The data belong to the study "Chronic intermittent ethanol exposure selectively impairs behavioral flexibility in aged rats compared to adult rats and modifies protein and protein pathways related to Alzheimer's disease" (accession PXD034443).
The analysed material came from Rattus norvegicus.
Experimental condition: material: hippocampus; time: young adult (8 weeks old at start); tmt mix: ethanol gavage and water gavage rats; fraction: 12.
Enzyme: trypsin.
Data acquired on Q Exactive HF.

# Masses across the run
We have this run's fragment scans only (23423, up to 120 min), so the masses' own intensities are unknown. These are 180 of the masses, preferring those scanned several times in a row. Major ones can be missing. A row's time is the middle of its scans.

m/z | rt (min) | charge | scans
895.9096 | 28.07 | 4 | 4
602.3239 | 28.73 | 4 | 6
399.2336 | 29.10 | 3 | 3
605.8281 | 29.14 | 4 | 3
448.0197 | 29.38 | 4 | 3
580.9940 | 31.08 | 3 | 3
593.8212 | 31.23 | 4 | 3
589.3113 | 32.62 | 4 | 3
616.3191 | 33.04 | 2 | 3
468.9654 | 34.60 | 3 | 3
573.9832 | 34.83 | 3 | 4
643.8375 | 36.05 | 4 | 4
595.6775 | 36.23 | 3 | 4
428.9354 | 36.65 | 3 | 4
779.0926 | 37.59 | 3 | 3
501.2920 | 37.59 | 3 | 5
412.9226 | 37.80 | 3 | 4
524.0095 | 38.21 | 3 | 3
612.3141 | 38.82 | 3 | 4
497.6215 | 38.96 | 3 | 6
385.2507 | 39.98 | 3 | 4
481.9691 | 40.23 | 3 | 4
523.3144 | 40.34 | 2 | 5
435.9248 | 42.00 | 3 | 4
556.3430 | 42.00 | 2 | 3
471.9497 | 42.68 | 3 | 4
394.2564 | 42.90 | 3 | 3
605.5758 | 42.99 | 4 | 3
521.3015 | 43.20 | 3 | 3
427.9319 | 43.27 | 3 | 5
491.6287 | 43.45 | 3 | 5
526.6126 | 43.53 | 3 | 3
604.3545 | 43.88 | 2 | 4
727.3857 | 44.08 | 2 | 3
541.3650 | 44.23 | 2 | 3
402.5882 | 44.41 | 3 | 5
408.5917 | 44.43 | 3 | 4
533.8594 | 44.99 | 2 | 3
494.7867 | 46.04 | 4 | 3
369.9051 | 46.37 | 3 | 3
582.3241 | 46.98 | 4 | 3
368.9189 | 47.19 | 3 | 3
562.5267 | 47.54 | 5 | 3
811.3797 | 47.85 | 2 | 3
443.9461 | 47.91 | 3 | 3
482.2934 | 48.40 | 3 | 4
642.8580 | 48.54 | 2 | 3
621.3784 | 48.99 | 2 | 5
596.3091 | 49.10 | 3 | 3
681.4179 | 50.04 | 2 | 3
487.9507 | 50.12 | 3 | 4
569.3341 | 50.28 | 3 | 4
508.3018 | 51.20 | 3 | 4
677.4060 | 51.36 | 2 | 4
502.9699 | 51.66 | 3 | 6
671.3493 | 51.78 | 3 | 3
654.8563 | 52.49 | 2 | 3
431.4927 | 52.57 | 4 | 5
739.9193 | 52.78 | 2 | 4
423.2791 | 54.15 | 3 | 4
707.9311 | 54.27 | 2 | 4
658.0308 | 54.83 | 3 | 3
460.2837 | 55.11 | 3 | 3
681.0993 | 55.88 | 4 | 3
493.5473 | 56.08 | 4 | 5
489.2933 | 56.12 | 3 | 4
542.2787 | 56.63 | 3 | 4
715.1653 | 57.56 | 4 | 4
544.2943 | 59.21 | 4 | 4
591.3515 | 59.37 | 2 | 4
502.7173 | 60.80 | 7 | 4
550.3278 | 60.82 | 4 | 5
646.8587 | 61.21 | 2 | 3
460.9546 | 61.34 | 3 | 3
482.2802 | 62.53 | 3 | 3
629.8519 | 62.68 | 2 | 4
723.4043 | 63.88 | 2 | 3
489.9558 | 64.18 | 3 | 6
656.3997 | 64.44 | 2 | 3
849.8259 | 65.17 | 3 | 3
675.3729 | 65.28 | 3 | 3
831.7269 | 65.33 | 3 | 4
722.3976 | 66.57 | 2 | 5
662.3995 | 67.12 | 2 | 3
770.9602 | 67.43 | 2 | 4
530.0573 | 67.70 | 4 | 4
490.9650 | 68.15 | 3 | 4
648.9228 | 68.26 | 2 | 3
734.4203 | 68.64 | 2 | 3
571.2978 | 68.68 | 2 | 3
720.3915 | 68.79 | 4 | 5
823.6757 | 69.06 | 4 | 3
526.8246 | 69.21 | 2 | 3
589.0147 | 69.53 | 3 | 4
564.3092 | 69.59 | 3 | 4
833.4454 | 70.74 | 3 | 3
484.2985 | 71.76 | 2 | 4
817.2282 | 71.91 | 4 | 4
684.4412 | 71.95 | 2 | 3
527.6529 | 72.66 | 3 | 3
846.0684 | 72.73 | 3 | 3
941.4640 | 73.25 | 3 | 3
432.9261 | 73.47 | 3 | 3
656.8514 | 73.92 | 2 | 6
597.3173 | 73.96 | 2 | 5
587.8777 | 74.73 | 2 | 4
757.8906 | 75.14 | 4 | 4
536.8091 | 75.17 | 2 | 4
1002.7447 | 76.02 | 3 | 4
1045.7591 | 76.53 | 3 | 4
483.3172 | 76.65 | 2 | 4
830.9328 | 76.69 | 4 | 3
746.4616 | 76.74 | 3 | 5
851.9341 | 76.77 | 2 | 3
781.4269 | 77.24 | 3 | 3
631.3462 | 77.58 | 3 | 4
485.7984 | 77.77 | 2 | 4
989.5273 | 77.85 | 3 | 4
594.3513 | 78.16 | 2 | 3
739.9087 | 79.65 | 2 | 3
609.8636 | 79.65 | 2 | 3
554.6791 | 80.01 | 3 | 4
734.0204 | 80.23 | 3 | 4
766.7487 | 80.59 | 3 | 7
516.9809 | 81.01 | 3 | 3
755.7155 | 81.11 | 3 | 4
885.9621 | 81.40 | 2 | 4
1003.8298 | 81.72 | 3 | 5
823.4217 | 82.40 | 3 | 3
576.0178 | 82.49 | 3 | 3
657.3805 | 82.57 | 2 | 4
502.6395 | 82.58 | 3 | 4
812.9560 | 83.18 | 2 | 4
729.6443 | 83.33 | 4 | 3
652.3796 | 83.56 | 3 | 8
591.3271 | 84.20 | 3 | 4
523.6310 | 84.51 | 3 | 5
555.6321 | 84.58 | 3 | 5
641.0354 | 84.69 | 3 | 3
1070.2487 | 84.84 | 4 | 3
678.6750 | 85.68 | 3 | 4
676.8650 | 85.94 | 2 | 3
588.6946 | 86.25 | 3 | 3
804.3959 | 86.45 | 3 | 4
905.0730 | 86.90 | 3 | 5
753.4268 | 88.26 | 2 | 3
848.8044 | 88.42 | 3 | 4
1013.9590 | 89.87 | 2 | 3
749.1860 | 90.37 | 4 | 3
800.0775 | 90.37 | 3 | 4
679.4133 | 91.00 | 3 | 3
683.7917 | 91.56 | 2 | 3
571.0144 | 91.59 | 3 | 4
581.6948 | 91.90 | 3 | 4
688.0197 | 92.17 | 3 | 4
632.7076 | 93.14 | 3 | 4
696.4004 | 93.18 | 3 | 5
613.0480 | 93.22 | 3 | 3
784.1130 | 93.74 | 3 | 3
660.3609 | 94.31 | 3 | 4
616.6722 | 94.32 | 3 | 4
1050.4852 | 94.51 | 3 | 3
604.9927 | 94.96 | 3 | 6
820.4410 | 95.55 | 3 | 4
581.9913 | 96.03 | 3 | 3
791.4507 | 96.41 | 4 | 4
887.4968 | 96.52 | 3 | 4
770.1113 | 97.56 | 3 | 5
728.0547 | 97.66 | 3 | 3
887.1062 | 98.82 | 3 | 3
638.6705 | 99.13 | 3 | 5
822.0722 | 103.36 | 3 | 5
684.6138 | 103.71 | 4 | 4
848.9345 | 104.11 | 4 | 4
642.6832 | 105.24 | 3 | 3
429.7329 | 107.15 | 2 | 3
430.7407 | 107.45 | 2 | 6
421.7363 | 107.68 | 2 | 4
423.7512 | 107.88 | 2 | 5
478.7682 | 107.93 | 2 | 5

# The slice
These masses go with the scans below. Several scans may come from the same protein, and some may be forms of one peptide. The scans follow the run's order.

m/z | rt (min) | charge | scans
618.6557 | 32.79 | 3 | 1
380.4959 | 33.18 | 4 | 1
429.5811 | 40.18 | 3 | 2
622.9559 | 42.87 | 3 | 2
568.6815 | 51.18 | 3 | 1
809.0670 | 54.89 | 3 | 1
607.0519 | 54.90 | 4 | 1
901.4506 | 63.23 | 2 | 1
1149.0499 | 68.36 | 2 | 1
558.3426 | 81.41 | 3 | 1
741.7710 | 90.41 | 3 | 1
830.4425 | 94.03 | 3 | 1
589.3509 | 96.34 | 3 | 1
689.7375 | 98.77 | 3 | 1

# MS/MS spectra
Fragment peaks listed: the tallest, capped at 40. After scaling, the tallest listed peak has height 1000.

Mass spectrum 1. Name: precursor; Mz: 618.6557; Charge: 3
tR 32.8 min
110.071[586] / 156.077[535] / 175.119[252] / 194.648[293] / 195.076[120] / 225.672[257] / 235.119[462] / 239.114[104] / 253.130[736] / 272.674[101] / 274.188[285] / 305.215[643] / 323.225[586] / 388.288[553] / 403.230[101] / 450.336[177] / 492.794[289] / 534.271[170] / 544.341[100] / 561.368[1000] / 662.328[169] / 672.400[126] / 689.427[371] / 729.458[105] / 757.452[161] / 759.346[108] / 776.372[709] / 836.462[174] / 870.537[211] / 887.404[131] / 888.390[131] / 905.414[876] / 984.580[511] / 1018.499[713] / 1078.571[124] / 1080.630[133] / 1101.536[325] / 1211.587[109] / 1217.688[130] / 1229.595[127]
Hits:
1. K[TMTpro]QQM[Oxidation]LENQMEVR, probability 95%
Source protein: Spectrin beta chain (Sptbn1, A6JQC5)
Fragment annotation:
110.071[586] <n/a> / 156.077[535] <n/a> / 175.119[252] <y1> / 194.648[293] <n/a> / 195.076[120] <n/a> / 225.672[257] <n/a> / 235.119[462] <n/a> / 239.114[104] <n/a> / 253.130[736] <n/a> / 272.674[101] <b2-NH3 2+> / 274.188[285] <y2> / 305.215[643] <cleaved tag> / 323.225[586] <n/a> / 388.288[553] <n/a> / 403.230[101] <y3> / 450.336[177] <n/a> / 492.794[289] <n/a> / 534.271[170] <y4> / 544.341[100] <b2-NH3> / 561.368[1000] <b2> / 662.328[169] <y5> / 672.400[126] <b3-NH3> / 689.427[371] <b3> / 729.458[105] <n/a> / 757.452[161] <n/a> / 759.346[108] <y6-NH3> / 776.372[709] <y6> / 836.462[174] <b4> / 870.537[211] <n/a> / 887.404[131] <y7-H2O> / 888.390[131] <y7-NH3> / 905.414[876] <y7> / 984.580[511] <n/a> / 1018.499[713] <y8> / 1078.571[124] <n/a> / 1080.630[133] <n/a> / 1101.536[325] <y9-CH4SO> / 1211.587[109] <n/a> / 1217.688[130] <n/a> / 1229.595[127] <y10-CH4SO>

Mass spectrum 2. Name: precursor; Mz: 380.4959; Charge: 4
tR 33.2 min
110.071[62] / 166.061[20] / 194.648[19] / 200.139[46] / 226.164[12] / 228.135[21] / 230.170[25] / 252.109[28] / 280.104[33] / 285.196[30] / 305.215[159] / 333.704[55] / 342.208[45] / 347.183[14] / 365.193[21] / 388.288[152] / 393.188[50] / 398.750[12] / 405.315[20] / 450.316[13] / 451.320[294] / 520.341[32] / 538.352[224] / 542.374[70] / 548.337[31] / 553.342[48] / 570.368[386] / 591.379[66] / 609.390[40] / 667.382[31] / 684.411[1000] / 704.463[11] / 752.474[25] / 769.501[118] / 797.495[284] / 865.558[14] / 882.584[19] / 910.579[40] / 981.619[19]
Hits:
1. K[TMTpro]HNLLASK[TMTpro], probability 90%
Source protein: Spectrin beta chain (Sptbn1, A6JQC5)
Fragment annotation:
110.071[62] <immonium H> / 166.061[20] <n/a> / 194.648[19] <n/a> / 200.139[46] <int(NL-CO)> / 226.164[12] <y1 2+> / 228.135[21] <int(NL)> / 230.170[25] <n/a> / 252.109[28] <int(HN)> / 280.104[33] <n/a> / 285.196[30] <n/a> / 305.215[159] <cleaved tag> / 333.704[55] <b3-H2O 2+> / 342.208[45] <n/a> / 347.183[14] <n/a> / 365.193[21] <int(HNL)> / 388.288[152] <n/a> / 393.188[50] <n/a> / 398.750[12] <n/a> / 405.315[20] <a1> / 450.316[13] <n/a> / 451.320[294] <y1> / 520.341[32] <y2-H2O> / 538.352[224] <y2> / 542.374[70] <a2> / 548.337[31] <n/a> / 553.342[48] <b2-NH3> / 570.368[386] <b2> / 591.379[66] <y3-H2O> / 609.390[40] <y3> / 667.382[31] <b3-NH3> / 684.411[1000] <b3> / 704.463[11] <y4-H2O> / 752.474[25] <n/a> / 769.501[118] <a4> / 797.495[284] <b4> / 865.558[14] <n/a> / 882.584[19] <a5> / 910.579[40] <b5> / 981.619[19] <b6>

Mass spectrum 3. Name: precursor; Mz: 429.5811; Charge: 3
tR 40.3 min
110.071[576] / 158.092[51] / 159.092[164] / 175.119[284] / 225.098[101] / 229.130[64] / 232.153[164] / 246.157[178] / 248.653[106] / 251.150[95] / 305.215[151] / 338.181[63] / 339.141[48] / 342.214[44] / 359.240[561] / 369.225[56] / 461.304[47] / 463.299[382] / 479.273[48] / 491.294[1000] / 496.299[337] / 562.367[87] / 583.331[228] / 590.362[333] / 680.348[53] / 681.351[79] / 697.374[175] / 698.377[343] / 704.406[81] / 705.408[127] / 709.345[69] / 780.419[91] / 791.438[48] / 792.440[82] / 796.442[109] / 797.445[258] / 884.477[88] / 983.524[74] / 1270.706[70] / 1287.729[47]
Hits:
1. [TMTpro]-WVNSHLAR, probability 99%
Source protein: Spectrin beta chain (Sptbn1, A6JQC5)
Fragment annotation:
110.071[576] <immonium H> / 158.092[51] <y1-NH3> / 159.092[164] <immonium W> / 175.119[284] <y1> / 225.098[101] <int(SH)> / 229.130[64] <y2-NH3> / 232.153[164] <n/a> / 246.157[178] <y2> / 248.653[106] <y4 2+> / 251.150[95] <int(HL)> / 305.215[151] <cleaved tag> / 338.181[63] <int(SHL)> / 339.141[48] <int(NSH)> / 342.214[44] <y3-NH3> / 359.240[561] <y3> / 369.225[56] <n/a> / 461.304[47] <n/a> / 463.299[382] <a1> / 479.273[48] <y4-NH3> / 491.294[1000] <b1> / 496.299[337] <y4> / 562.367[87] <a2> / 583.331[228] <y5> / 590.362[333] <b2> / 680.348[53] <y6-NH3> / 681.351[79] <n/a> / 697.374[175] <y6> / 698.377[343] <n/a> / 704.406[81] <b3> / 705.408[127] <n/a> / 709.345[69] <n/a> / 780.419[91] <n/a> / 791.438[48] <b4> / 792.440[82] <n/a> / 796.442[109] <y7> / 797.445[258] <n/a> / 884.477[88] <n/a> / 983.524[74] <n/a> / 1270.706[70] <n/a> / 1287.729[47] <n/a>

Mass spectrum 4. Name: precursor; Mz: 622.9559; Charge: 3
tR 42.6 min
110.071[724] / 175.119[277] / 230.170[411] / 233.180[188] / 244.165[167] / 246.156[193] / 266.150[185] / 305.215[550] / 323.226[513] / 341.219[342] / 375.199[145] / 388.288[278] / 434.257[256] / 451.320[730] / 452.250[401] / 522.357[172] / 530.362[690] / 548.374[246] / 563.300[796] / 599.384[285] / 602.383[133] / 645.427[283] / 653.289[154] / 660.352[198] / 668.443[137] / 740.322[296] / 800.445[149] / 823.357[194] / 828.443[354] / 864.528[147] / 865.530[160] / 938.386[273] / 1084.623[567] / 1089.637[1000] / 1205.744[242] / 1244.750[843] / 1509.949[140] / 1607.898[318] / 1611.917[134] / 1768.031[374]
Hits:
1. [TMTpro]-M[Oxidation]LTAQDM[Oxidation]SYDEAR, probability 90%
Source protein: Spectrin beta chain (Sptbn1, A6JQC5)
Fragment annotation:
110.071[724] <n/a> / 175.119[277] <y1> / 230.170[411] <n/a> / 233.180[188] <n/a> / 244.165[167] <n/a> / 246.156[193] <y2> / 266.150[185] <n/a> / 305.215[550] <cleaved tag> / 323.226[513] <n/a> / 341.219[342] <n/a> / 375.199[145] <y3> / 388.288[278] <n/a> / 434.257[256] <n/a> / 451.320[730] <n/a> / 452.250[401] <b1> / 522.357[172] <n/a> / 530.362[690] <n/a> / 548.374[246] <n/a> / 563.300[796] <n/a> / 599.384[285] <n/a> / 602.383[133] <b3-CH4SO> / 645.427[283] <n/a> / 653.289[154] <y5> / 660.352[198] <n/a> / 668.443[137] <n/a> / 740.322[296] <y6> / 800.445[149] <n/a> / 823.357[194] <y7-CH4SO> / 828.443[354] <n/a> / 864.528[147] <n/a> / 865.530[160] <n/a> / 938.386[273] <y8-CH4SO> / 1084.623[567] <n/a> / 1089.637[1000] <n/a> / 1205.744[242] <n/a> / 1244.750[843] <n/a> / 1509.949[140] <n/a> / 1607.898[318] <n/a> / 1611.917[134] <n/a> / 1768.031[374] <n/a>

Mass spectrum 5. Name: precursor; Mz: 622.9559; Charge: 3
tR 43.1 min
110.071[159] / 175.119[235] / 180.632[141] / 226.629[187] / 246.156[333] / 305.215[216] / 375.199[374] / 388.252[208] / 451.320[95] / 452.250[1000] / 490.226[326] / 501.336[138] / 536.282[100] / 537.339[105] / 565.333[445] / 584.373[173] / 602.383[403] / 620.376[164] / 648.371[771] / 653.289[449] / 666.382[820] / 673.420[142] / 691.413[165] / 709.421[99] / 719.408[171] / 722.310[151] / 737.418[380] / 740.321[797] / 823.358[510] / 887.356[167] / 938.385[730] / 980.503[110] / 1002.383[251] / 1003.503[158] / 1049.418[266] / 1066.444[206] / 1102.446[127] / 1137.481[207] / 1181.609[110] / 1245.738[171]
Same precursor as scan 4 and at about the same time. Shared peaks include that scan's b1, y1, y2, y3, y5 and y6.
Hits:
1. [TMTpro]-M[Oxidation]LTAQDM[Oxidation]SYDEAR, probability 99%
Source protein: Spectrin beta chain (Sptbn1, A6JQC5)
Fragment annotation:
110.071[159] <n/a> / 175.119[235] <y1> / 180.632[141] <n/a> / 226.629[187] <n/a> / 246.156[333] <y2> / 305.215[216] <cleaved tag> / 375.199[374] <y3> / 388.252[208] <n/a> / 451.320[95] <n/a> / 452.250[1000] <b1> / 490.226[326] <y4> / 501.336[138] <b2-CH4SO> / 536.282[100] <n/a> / 537.339[105] <a2> / 565.333[445] <b2> / 584.373[173] <n/a> / 602.383[403] <b3-CH4SO> / 620.376[164] <n/a> / 648.371[771] <b3-H2O> / 653.289[449] <y5> / 666.382[820] <b3> / 673.420[142] <b4-CH4SO> / 691.413[165] <n/a> / 709.421[99] <a4> / 719.408[171] <b4-H2O> / 722.310[151] <y6-H2O> / 737.418[380] <b4> / 740.321[797] <y6> / 823.358[510] <y7-CH4SO> / 887.356[167] <y7> / 938.385[730] <y8-CH4SO> / 980.503[110] <b6> / 1002.383[251] <y8> / 1003.503[158] <n/a> / 1049.418[266] <n/a> / 1066.444[206] <y9-CH4SO> / 1102.446[127] <n/a> / 1137.481[207] <y10-CH4SO> / 1181.609[110] <n/a> / 1245.738[171] <n/a>

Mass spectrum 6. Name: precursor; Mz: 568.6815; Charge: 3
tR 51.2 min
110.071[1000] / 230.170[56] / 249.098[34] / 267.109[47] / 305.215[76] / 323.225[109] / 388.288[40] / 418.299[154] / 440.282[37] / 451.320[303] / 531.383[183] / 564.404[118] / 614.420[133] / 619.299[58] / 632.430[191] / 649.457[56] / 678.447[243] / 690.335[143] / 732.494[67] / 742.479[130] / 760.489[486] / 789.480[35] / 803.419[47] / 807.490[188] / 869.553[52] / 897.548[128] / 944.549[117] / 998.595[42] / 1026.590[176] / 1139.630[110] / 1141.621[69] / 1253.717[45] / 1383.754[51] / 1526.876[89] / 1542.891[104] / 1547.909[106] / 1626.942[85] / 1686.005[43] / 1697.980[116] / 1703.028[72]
Hits:
1. [TMTpro]-LLTQHENIK[TMTpro], probability 99%
Source protein: Spectrin beta chain (Sptbn1, A6JQC5)
Fragment annotation:
110.071[1000] <immonium H> / 230.170[56] <n/a> / 249.098[34] <int(HE-H2O)> / 267.109[47] <int(HE)> / 305.215[76] <cleaved tag> / 323.225[109] <n/a> / 388.288[40] <n/a> / 418.299[154] <b1> / 440.282[37] <n/a> / 451.320[303] <y1> / 531.383[183] <b2> / 564.404[118] <y2> / 614.420[133] <b3-H2O> / 619.299[58] <n/a> / 632.430[191] <b3> / 649.457[56] <n/a> / 678.447[243] <y3> / 690.335[143] <n/a> / 732.494[67] <a4> / 742.479[130] <b4-H2O> / 760.489[486] <b4> / 789.480[35] <y4-H2O> / 803.419[47] <n/a> / 807.490[188] <y4> / 869.553[52] <a5> / 897.548[128] <b5> / 944.549[117] <y5> / 998.595[42] <a6> / 1026.590[176] <b6> / 1139.630[110] <n/a> / 1141.621[69] <n/a> / 1253.717[45] <b8> / 1383.754[51] <n/a> / 1526.876[89] <n/a> / 1542.891[104] <n/a> / 1547.909[106] <n/a> / 1626.942[85] <n/a> / 1686.005[43] <n/a> / 1697.980[116] <n/a> / 1703.028[72] <n/a>

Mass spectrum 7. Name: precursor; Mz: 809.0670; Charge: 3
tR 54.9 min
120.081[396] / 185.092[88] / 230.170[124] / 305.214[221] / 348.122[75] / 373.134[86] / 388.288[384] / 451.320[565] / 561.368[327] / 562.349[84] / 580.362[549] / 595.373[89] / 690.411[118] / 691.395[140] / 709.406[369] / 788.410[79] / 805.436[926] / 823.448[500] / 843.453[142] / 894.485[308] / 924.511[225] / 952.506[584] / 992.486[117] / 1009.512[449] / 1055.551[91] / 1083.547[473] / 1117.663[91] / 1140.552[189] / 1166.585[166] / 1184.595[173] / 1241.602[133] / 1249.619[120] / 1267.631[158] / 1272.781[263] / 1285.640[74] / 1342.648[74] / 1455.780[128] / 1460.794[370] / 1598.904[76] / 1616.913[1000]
Hits:
1. K[TMTpro]QEDFMTTMDANEEK[TMTpro], probability 90%
2. [TMTpro]-KQEDFMTTMDANEEK[TMTpro], probability 10%
Source protein: Spectrin beta chain (Sptbn1, A6JQC5)
Fragment annotation for the leading candidate:
120.081[396] <immonium F> / 185.092[88] <n/a> / 230.170[124] <n/a> / 305.214[221] <cleaved tag> / 348.122[75] <int(TMD)> / 373.134[86] <int(QED)> / 388.288[384] <n/a> / 451.320[565] <y1> / 561.368[327] <b2> / 562.349[84] <y2-H2O> / 580.362[549] <y2> / 595.373[89] <n/a> / 690.411[118] <b3> / 691.395[140] <y3-H2O> / 709.406[369] <y3> / 788.410[79] <b4-NH3> / 805.436[926] <b4> / 823.448[500] <y4> / 843.453[142] <n/a> / 894.485[308] <y5> / 924.511[225] <a5> / 952.506[584] <b5> / 992.486[117] <y6-NH3> / 1009.512[449] <y6> / 1055.551[91] <a6> / 1083.547[473] <b6> / 1117.663[91] <n/a> / 1140.552[189] <y7> / 1166.585[166] <b7-H2O> / 1184.595[173] <b7> / 1241.602[133] <y8> / 1249.619[120] <n/a> / 1267.631[158] <b8-H2O> / 1272.781[263] <n/a> / 1285.640[74] <b8> / 1342.648[74] <y9> / 1455.780[128] <n/a> / 1460.794[370] <n/a> / 1598.904[76] <n/a> / 1616.913[1000] <n/a>

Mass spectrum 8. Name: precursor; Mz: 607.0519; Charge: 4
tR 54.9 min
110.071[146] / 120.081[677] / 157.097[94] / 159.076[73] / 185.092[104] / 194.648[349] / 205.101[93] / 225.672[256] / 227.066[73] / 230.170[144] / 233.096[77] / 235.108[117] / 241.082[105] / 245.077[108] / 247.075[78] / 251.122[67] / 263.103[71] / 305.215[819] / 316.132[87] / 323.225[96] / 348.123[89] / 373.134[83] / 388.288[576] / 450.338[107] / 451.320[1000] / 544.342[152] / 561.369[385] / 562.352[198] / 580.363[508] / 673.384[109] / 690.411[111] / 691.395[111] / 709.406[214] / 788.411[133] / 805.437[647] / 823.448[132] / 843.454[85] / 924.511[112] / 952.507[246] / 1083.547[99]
The same neutral mass as scan 7, at another charge and at about the same time. Recurring here: scan 7's b3, b4, b5, b6, y1, y2, y3 and y4.
Hits:
1. K[TMTpro]QEDFMTTMDANEEK[TMTpro], probability 50%
2. [TMTpro]-KQEDFMTTMDANEEK[TMTpro], probability 45%
Source protein: Spectrin beta chain (Sptbn1, A6JQC5)
Fragment annotation for the leading candidate:
110.071[146] <n/a> / 120.081[677] <immonium F> / 157.097[94] <n/a> / 159.076[73] <n/a> / 185.092[104] <n/a> / 194.648[349] <n/a> / 205.101[93] <int(MT-CO)> / 225.672[256] <n/a> / 227.066[73] <int(ED-H2O)> / 230.170[144] <n/a> / 233.096[77] <int(MT)> / 235.108[117] <int(DF-CO)> / 241.082[105] <n/a> / 245.077[108] <int(ED)> / 247.075[78] <int(MD)> / 251.122[67] <n/a> / 263.103[71] <int(DF)> / 305.215[819] <cleaved tag> / 316.132[87] <n/a> / 323.225[96] <n/a> / 348.123[89] <int(TMD)> / 373.134[83] <int(QED)> / 388.288[576] <n/a> / 450.338[107] <n/a> / 451.320[1000] <y1> / 544.342[152] <b2-NH3> / 561.369[385] <b2> / 562.352[198] <y2-H2O> / 580.363[508] <y2> / 673.384[109] <b3-NH3> / 690.411[111] <b3> / 691.395[111] <y3-H2O> / 709.406[214] <y3> / 788.411[133] <b4-NH3> / 805.437[647] <b4> / 823.448[132] <y4> / 843.454[85] <n/a> / 924.511[112] <a5> / 952.507[246] <b5> / 1083.547[99] <b6>

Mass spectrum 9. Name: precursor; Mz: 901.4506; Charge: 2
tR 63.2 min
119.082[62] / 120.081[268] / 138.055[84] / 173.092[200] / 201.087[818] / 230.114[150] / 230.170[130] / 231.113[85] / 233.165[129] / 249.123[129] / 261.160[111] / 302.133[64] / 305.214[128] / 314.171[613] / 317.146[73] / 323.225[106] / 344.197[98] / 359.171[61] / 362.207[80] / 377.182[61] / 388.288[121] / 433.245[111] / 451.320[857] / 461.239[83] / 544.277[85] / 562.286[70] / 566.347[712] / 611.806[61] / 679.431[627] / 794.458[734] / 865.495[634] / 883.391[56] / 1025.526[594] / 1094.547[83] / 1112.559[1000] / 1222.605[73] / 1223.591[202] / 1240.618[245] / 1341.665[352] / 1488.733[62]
Hits:
1. AELFTQSC[Carbamidomethyl]ADLDK[TMTpro], probability 99%
Source protein: Spectrin beta chain (Sptbn1, A6JQC5)
Fragment annotation:
119.082[62] <n/a> / 120.081[268] <immonium F> / 138.055[84] <n/a> / 173.092[200] <a2> / 201.087[818] <b2> / 230.114[150] <int(TQ)> / 230.170[130] <n/a> / 231.113[85] <int(FT-H2O)> / 233.165[129] <int(LF-CO)> / 249.123[129] <int(FT)> / 261.160[111] <int(LF)> / 302.133[64] <n/a> / 305.214[128] <cleaved tag> / 314.171[613] <b3> / 317.146[73] <int(TQS)> / 323.225[106] <n/a> / 344.197[98] <int(LFT-H2O)> / 359.171[61] <int(FTQ-H2O)> / 362.207[80] <int(LFT)> / 377.182[61] <int(FTQ)> / 388.288[121] <n/a> / 433.245[111] <a4> / 451.320[857] <y1> / 461.239[83] <b4> / 544.277[85] <b5-H2O> / 562.286[70] <b5> / 566.347[712] <y2> / 611.806[61] <y8-H2O 2+> / 679.431[627] <y3> / 794.458[734] <y4> / 865.495[634] <y5> / 883.391[56] <n/a> / 1025.526[594] <y6> / 1094.547[83] <y7-H2O> / 1112.559[1000] <y7> / 1222.605[73] <y8-H2O> / 1223.591[202] <y8-NH3> / 1240.618[245] <y8> / 1341.665[352] <y9> / 1488.733[62] <y10>

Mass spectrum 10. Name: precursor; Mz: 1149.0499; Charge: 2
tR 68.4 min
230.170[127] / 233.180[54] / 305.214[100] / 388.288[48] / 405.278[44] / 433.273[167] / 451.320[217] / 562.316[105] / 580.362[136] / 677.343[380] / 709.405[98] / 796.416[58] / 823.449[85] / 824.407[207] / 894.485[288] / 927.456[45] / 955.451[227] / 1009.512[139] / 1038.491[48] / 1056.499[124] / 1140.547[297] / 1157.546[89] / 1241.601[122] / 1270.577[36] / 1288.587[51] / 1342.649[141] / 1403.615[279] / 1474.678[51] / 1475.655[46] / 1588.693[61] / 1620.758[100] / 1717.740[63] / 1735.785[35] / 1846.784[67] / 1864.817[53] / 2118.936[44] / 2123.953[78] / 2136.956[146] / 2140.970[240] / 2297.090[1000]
Against scan 7, this peptide measures about 128.09 Da lighter. Recurring here: scan 7's y2, y3, y4, y5, y6, y7, y8 and y9. Moved by the same mass: that scan's b2 to 433.273 (b1 here), b3 to 562.316 (b2 here), b4 to 677.343 (b3 here), b5 to 824.407 (b4 here), b6 to 955.451 (b5 here).
Hits:
1. [TMTpro]-QEDFMTTMDANEEK[TMTpro], probability 99%
Source protein: Spectrin beta chain (Sptbn1, A6JQC5)
Fragment annotation:
230.170[127] <n/a> / 233.180[54] <n/a> / 305.214[100] <cleaved tag> / 388.288[48] <n/a> / 405.278[44] <a1> / 433.273[167] <b1> / 451.320[217] <y1> / 562.316[105] <b2> / 580.362[136] <y2> / 677.343[380] <b3> / 709.405[98] <y3> / 796.416[58] <a4> / 823.449[85] <y4> / 824.407[207] <b4> / 894.485[288] <y5> / 927.456[45] <a5> / 955.451[227] <b5> / 1009.512[139] <y6> / 1038.491[48] <b6-H2O> / 1056.499[124] <b6> / 1140.547[297] <y7> / 1157.546[89] <b7> / 1241.601[122] <y8> / 1270.577[36] <b8-H2O> / 1288.587[51] <b8> / 1342.649[141] <y9> / 1403.615[279] <b9> / 1474.678[51] <n/a> / 1475.655[46] <n/a> / 1588.693[61] <b11> / 1620.758[100] <y11> / 1717.740[63] <b12> / 1735.785[35] <y12> / 1846.784[67] <b13> / 1864.817[53] <y13> / 2118.936[44] <n/a> / 2123.953[78] <n/a> / 2136.956[146] <n/a> / 2140.970[240] <n/a> / 2297.090[1000] <parent>

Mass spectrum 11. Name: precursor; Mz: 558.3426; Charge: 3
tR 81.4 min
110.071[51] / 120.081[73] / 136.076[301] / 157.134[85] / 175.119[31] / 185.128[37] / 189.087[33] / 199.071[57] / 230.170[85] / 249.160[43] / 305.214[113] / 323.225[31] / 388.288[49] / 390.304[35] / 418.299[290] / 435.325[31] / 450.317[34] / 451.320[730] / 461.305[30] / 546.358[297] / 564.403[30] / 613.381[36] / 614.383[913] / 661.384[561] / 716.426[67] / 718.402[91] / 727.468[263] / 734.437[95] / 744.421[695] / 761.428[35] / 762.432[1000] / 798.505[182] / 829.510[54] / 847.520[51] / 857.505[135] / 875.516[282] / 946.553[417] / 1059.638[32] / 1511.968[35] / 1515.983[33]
Hits:
1. [TMTpro]-LQDTLALYK[TMTpro], probability 99%
Source protein: Spectrin beta chain (Sptbn1, A6JQC5)
Fragment annotation:
110.071[51] <n/a> / 120.081[73] <n/a> / 136.076[301] <immonium Y> / 157.134[85] <int(LA-CO)> / 175.119[31] <n/a> / 185.128[37] <int(LA)> / 189.087[33] <n/a> / 199.071[57] <n/a> / 230.170[85] <n/a> / 249.160[43] <n/a> / 305.214[113] <cleaved tag> / 323.225[31] <n/a> / 388.288[49] <n/a> / 390.304[35] <a1> / 418.299[290] <b1> / 435.325[31] <n/a> / 450.317[34] <n/a> / 451.320[730] <y1> / 461.305[30] <n/a> / 546.358[297] <b2> / 564.403[30] <n/a> / 613.381[36] <n/a> / 614.383[913] <y2> / 661.384[561] <b3> / 716.426[67] <n/a> / 718.402[91] <n/a> / 727.468[263] <y3> / 734.437[95] <a4> / 744.421[695] <b4-H2O> / 761.428[35] <n/a> / 762.432[1000] <b4> / 798.505[182] <y4> / 829.510[54] <n/a> / 847.520[51] <a5> / 857.505[135] <b5-H2O> / 875.516[282] <b5> / 946.553[417] <b6> / 1059.638[32] <b7> / 1511.968[35] <n/a> / 1515.983[33] <n/a>

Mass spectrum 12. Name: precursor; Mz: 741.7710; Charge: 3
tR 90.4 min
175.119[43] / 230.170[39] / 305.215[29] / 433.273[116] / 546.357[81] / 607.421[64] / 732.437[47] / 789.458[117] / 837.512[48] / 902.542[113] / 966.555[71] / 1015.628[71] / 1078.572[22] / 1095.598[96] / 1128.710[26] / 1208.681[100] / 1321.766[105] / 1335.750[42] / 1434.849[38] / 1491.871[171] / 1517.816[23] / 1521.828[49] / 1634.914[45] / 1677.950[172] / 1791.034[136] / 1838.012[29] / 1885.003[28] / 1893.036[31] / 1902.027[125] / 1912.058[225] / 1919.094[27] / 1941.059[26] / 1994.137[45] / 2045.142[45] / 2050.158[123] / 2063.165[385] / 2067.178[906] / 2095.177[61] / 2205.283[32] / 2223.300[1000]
Hits:
1. [TMTpro]-QLWGLLIEETEK[TMTpro]R, probability 99%
Source protein: Spectrin beta chain (Sptbn1, A6JQC5)
Fragment annotation:
175.119[43] <y1> / 230.170[39] <n/a> / 305.215[29] <cleaved tag> / 433.273[116] <b1> / 546.357[81] <b2> / 607.421[64] <y2> / 732.437[47] <b3> / 789.458[117] <b4> / 837.512[48] <y4> / 902.542[113] <b5> / 966.555[71] <y5> / 1015.628[71] <b6> / 1078.572[22] <y6-NH3> / 1095.598[96] <y6> / 1128.710[26] <b7> / 1208.681[100] <y7> / 1321.766[105] <y8> / 1335.750[42] <n/a> / 1434.849[38] <y9> / 1491.871[171] <y10> / 1517.816[23] <n/a> / 1521.828[49] <n/a> / 1634.914[45] <n/a> / 1677.950[172] <y11> / 1791.034[136] <y12> / 1838.012[29] <n/a> / 1885.003[28] <n/a> / 1893.036[31] <n/a> / 1902.027[125] <n/a> / 1912.058[225] <n/a> / 1919.094[27] <n/a> / 1941.059[26] <n/a> / 1994.137[45] <n/a> / 2045.142[45] <n/a> / 2050.158[123] <n/a> / 2063.165[385] <n/a> / 2067.178[906] <n/a> / 2095.177[61] <n/a> / 2205.283[32] <n/a> / 2223.300[1000] <parent>

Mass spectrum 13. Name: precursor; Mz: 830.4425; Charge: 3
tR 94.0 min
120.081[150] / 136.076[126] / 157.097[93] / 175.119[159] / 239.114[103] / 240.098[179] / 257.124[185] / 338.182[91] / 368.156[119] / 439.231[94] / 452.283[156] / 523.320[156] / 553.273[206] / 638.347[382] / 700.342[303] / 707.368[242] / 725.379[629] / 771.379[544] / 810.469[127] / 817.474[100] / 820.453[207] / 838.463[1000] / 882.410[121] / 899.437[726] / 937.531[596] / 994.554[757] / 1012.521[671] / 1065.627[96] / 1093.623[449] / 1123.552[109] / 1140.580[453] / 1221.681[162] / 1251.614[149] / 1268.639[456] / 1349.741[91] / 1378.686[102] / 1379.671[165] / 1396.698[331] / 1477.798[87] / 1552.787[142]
Hits:
1. [TMTpro]-FAN[Deamidated]SLVGVQQQLQAFNTYR, probability 99%
Source protein: Spectrin beta chain (Sptbn1, A6JQC5)
Fragment annotation:
120.081[150] <immonium F> / 136.076[126] <immonium Y> / 157.097[93] <int(VG)> / 175.119[159] <y1> / 239.114[103] <n/a> / 240.098[179] <n/a> / 257.124[185] <int(QQ)> / 338.182[91] <y2> / 368.156[119] <n/a> / 439.231[94] <y3> / 452.283[156] <b1> / 523.320[156] <b2> / 553.273[206] <y4> / 638.347[382] <b3> / 700.342[303] <y5> / 707.368[242] <b4-H2O> / 725.379[629] <b4> / 771.379[544] <y6> / 810.469[127] <a5> / 817.474[100] <n/a> / 820.453[207] <b5-H2O> / 838.463[1000] <b5> / 882.410[121] <y7-NH3> / 899.437[726] <y7> / 937.531[596] <b6> / 994.554[757] <b7> / 1012.521[671] <y8> / 1065.627[96] <a8> / 1093.623[449] <b8> / 1123.552[109] <y9-NH3> / 1140.580[453] <y9> / 1221.681[162] <b9> / 1251.614[149] <y10-NH3> / 1268.639[456] <y10> / 1349.741[91] <b10> / 1378.686[102] <y11-H2O> / 1379.671[165] <y11-NH3> / 1396.698[331] <y11> / 1477.798[87] <b11> / 1552.787[142] <y13>

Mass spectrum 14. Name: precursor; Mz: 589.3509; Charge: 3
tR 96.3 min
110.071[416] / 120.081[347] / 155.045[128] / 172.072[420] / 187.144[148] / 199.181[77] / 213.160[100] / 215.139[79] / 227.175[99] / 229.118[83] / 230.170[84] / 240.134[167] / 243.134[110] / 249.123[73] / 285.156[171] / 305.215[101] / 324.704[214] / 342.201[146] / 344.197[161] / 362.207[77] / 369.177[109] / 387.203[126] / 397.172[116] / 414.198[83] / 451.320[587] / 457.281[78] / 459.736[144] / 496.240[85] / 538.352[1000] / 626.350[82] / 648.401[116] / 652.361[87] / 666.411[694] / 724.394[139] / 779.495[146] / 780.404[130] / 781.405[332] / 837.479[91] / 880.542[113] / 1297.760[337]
Hits:
1. GNLEVLLFTIQSK[TMTpro], probability 99%
Source protein: Spectrin beta chain (Sptbn1, A6JQC5)
Fragment annotation:
110.071[416] <n/a> / 120.081[347] <immonium F> / 155.045[128] <b2-NH3> / 172.072[420] <b2> / 187.144[148] <int(TI-CO)> / 199.181[77] <int(LL-CO)> / 213.160[100] <int(VL)> / 215.139[79] <int(TI)> / 227.175[99] <int(LL)> / 229.118[83] <int(EV)> / 230.170[84] <n/a> / 240.134[167] <n/a> / 243.134[110] <int(LE)> / 249.123[73] <int(FT)> / 285.156[171] <b3> / 305.215[101] <cleaved tag> / 324.704[214] <y3-H2O 2+> / 342.201[146] <int(LEV)> / 344.197[161] <int(LFT-H2O)> / 362.207[77] <int(LFT)> / 369.177[109] <n/a> / 387.203[126] <n/a> / 397.172[116] <b4-NH3> / 414.198[83] <b4> / 451.320[587] <y1> / 457.281[78] <n/a> / 459.736[144] <n/a> / 496.240[85] <b5-NH3> / 538.352[1000] <y2> / 626.350[82] <b6> / 648.401[116] <y3-H2O> / 652.361[87] <n/a> / 666.411[694] <y3> / 724.394[139] <n/a> / 779.495[146] <y4> / 780.404[130] <n/a> / 781.405[332] <n/a> / 837.479[91] <n/a> / 880.542[113] <y5> / 1297.760[337] <n/a>

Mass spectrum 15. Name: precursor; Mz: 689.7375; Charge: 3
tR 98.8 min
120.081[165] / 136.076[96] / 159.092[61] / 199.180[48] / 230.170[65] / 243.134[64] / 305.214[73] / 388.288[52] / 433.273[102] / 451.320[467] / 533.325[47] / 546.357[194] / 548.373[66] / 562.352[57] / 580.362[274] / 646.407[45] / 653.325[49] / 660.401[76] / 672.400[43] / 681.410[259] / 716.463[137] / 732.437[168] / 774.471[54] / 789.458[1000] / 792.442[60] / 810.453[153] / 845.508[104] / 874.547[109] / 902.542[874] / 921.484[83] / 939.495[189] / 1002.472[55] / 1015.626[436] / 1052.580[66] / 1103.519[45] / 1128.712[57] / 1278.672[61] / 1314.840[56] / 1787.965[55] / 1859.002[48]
Compared with scan 12, this peptide measures about 156.10 Da lighter. Recurring here: scan 12's b1, b2, b3, b4, b5, b6 and b7. Moved by the same mass: that scan's y2 to 451.320 (y1 here), y4 to 681.410 (y3 here), y5 to 810.453 (y4 here), y6 to 939.495 (y5 here), y7 to 1052.580 (y6 here).
Hits:
1. [TMTpro]-QLWGLLIEETEK[TMTpro], probability 99%
Source protein: Spectrin beta chain (Sptbn1, A6JQC5)
Fragment annotation:
120.081[165] <n/a> / 136.076[96] <n/a> / 159.092[61] <immonium W> / 199.180[48] <n/a> / 230.170[65] <n/a> / 243.134[64] <int(IE)> / 305.214[73] <cleaved tag> / 388.288[52] <n/a> / 433.273[102] <b1> / 451.320[467] <y1> / 533.325[47] <n/a> / 546.357[194] <b2> / 548.373[66] <n/a> / 562.352[57] <y2-H2O> / 580.362[274] <y2> / 646.407[45] <n/a> / 653.325[49] <n/a> / 660.401[76] <n/a> / 672.400[43] <n/a> / 681.410[259] <y3> / 716.463[137] <n/a> / 732.437[168] <b3> / 774.471[54] <n/a> / 789.458[1000] <b4> / 792.442[60] <y4-H2O> / 810.453[153] <y4> / 845.508[104] <n/a> / 874.547[109] <a5> / 902.542[874] <b5> / 921.484[83] <y5-H2O> / 939.495[189] <y5> / 1002.472[55] <n/a> / 1015.626[436] <b6> / 1052.580[66] <y6> / 1103.519[45] <n/a> / 1128.712[57] <b7> / 1278.672[61] <n/a> / 1314.840[56] <n/a> / 1787.965[55] <n/a> / 1859.002[48] <n/a>

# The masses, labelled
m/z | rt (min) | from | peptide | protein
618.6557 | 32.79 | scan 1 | K[TMTpro]QQM[Oxidation]LENQMEVR | Sptbn1
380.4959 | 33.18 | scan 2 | K[TMTpro]HNLLASK[TMTpro] | Sptbn1
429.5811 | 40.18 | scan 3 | [TMTpro]-WVNSHLAR | Sptbn1
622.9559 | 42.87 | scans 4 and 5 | [TMTpro]-M[Oxidation]LTAQDM[Oxidation]SYDEAR | Sptbn1
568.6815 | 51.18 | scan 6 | [TMTpro]-LLTQHENIK[TMTpro] | Sptbn1
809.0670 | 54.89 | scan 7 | K[TMTpro]QEDFMTTMDANEEK[TMTpro] (site uncertain) | Sptbn1
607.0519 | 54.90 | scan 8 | K[TMTpro]QEDFMTTMDANEEK[TMTpro] (site uncertain) | Sptbn1
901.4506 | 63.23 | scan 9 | AELFTQSC[Carbamidomethyl]ADLDK[TMTpro] | Sptbn1
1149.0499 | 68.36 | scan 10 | [TMTpro]-QEDFMTTMDANEEK[TMTpro] | Sptbn1
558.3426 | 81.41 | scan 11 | [TMTpro]-LQDTLALYK[TMTpro] | Sptbn1
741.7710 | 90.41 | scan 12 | [TMTpro]-QLWGLLIEETEK[TMTpro]R | Sptbn1
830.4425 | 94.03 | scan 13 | [TMTpro]-FAN[Deamidated]SLVGVQQQLQAFNTYR | Sptbn1
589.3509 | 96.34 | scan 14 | GNLEVLLFTIQSK[TMTpro] | Sptbn1
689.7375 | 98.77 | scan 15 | [TMTpro]-QLWGLLIEETEK[TMTpro] | Sptbn1

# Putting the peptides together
- Scans 1, 2, 3, 4, 5, 6, 7, 8, 9, 10, 11, 12, 13, 14 and 15: 13 peptides of Spectrin beta chain (Sptbn1, A6JQC5). These scans cover residues 63-70, 330-348, 360-372, 845-853, 1100-1108, 1210-1224, 1295-1307, 1382-1394, 1421-1432, 1478-1485 and 1572-1584 of its 2363 residues.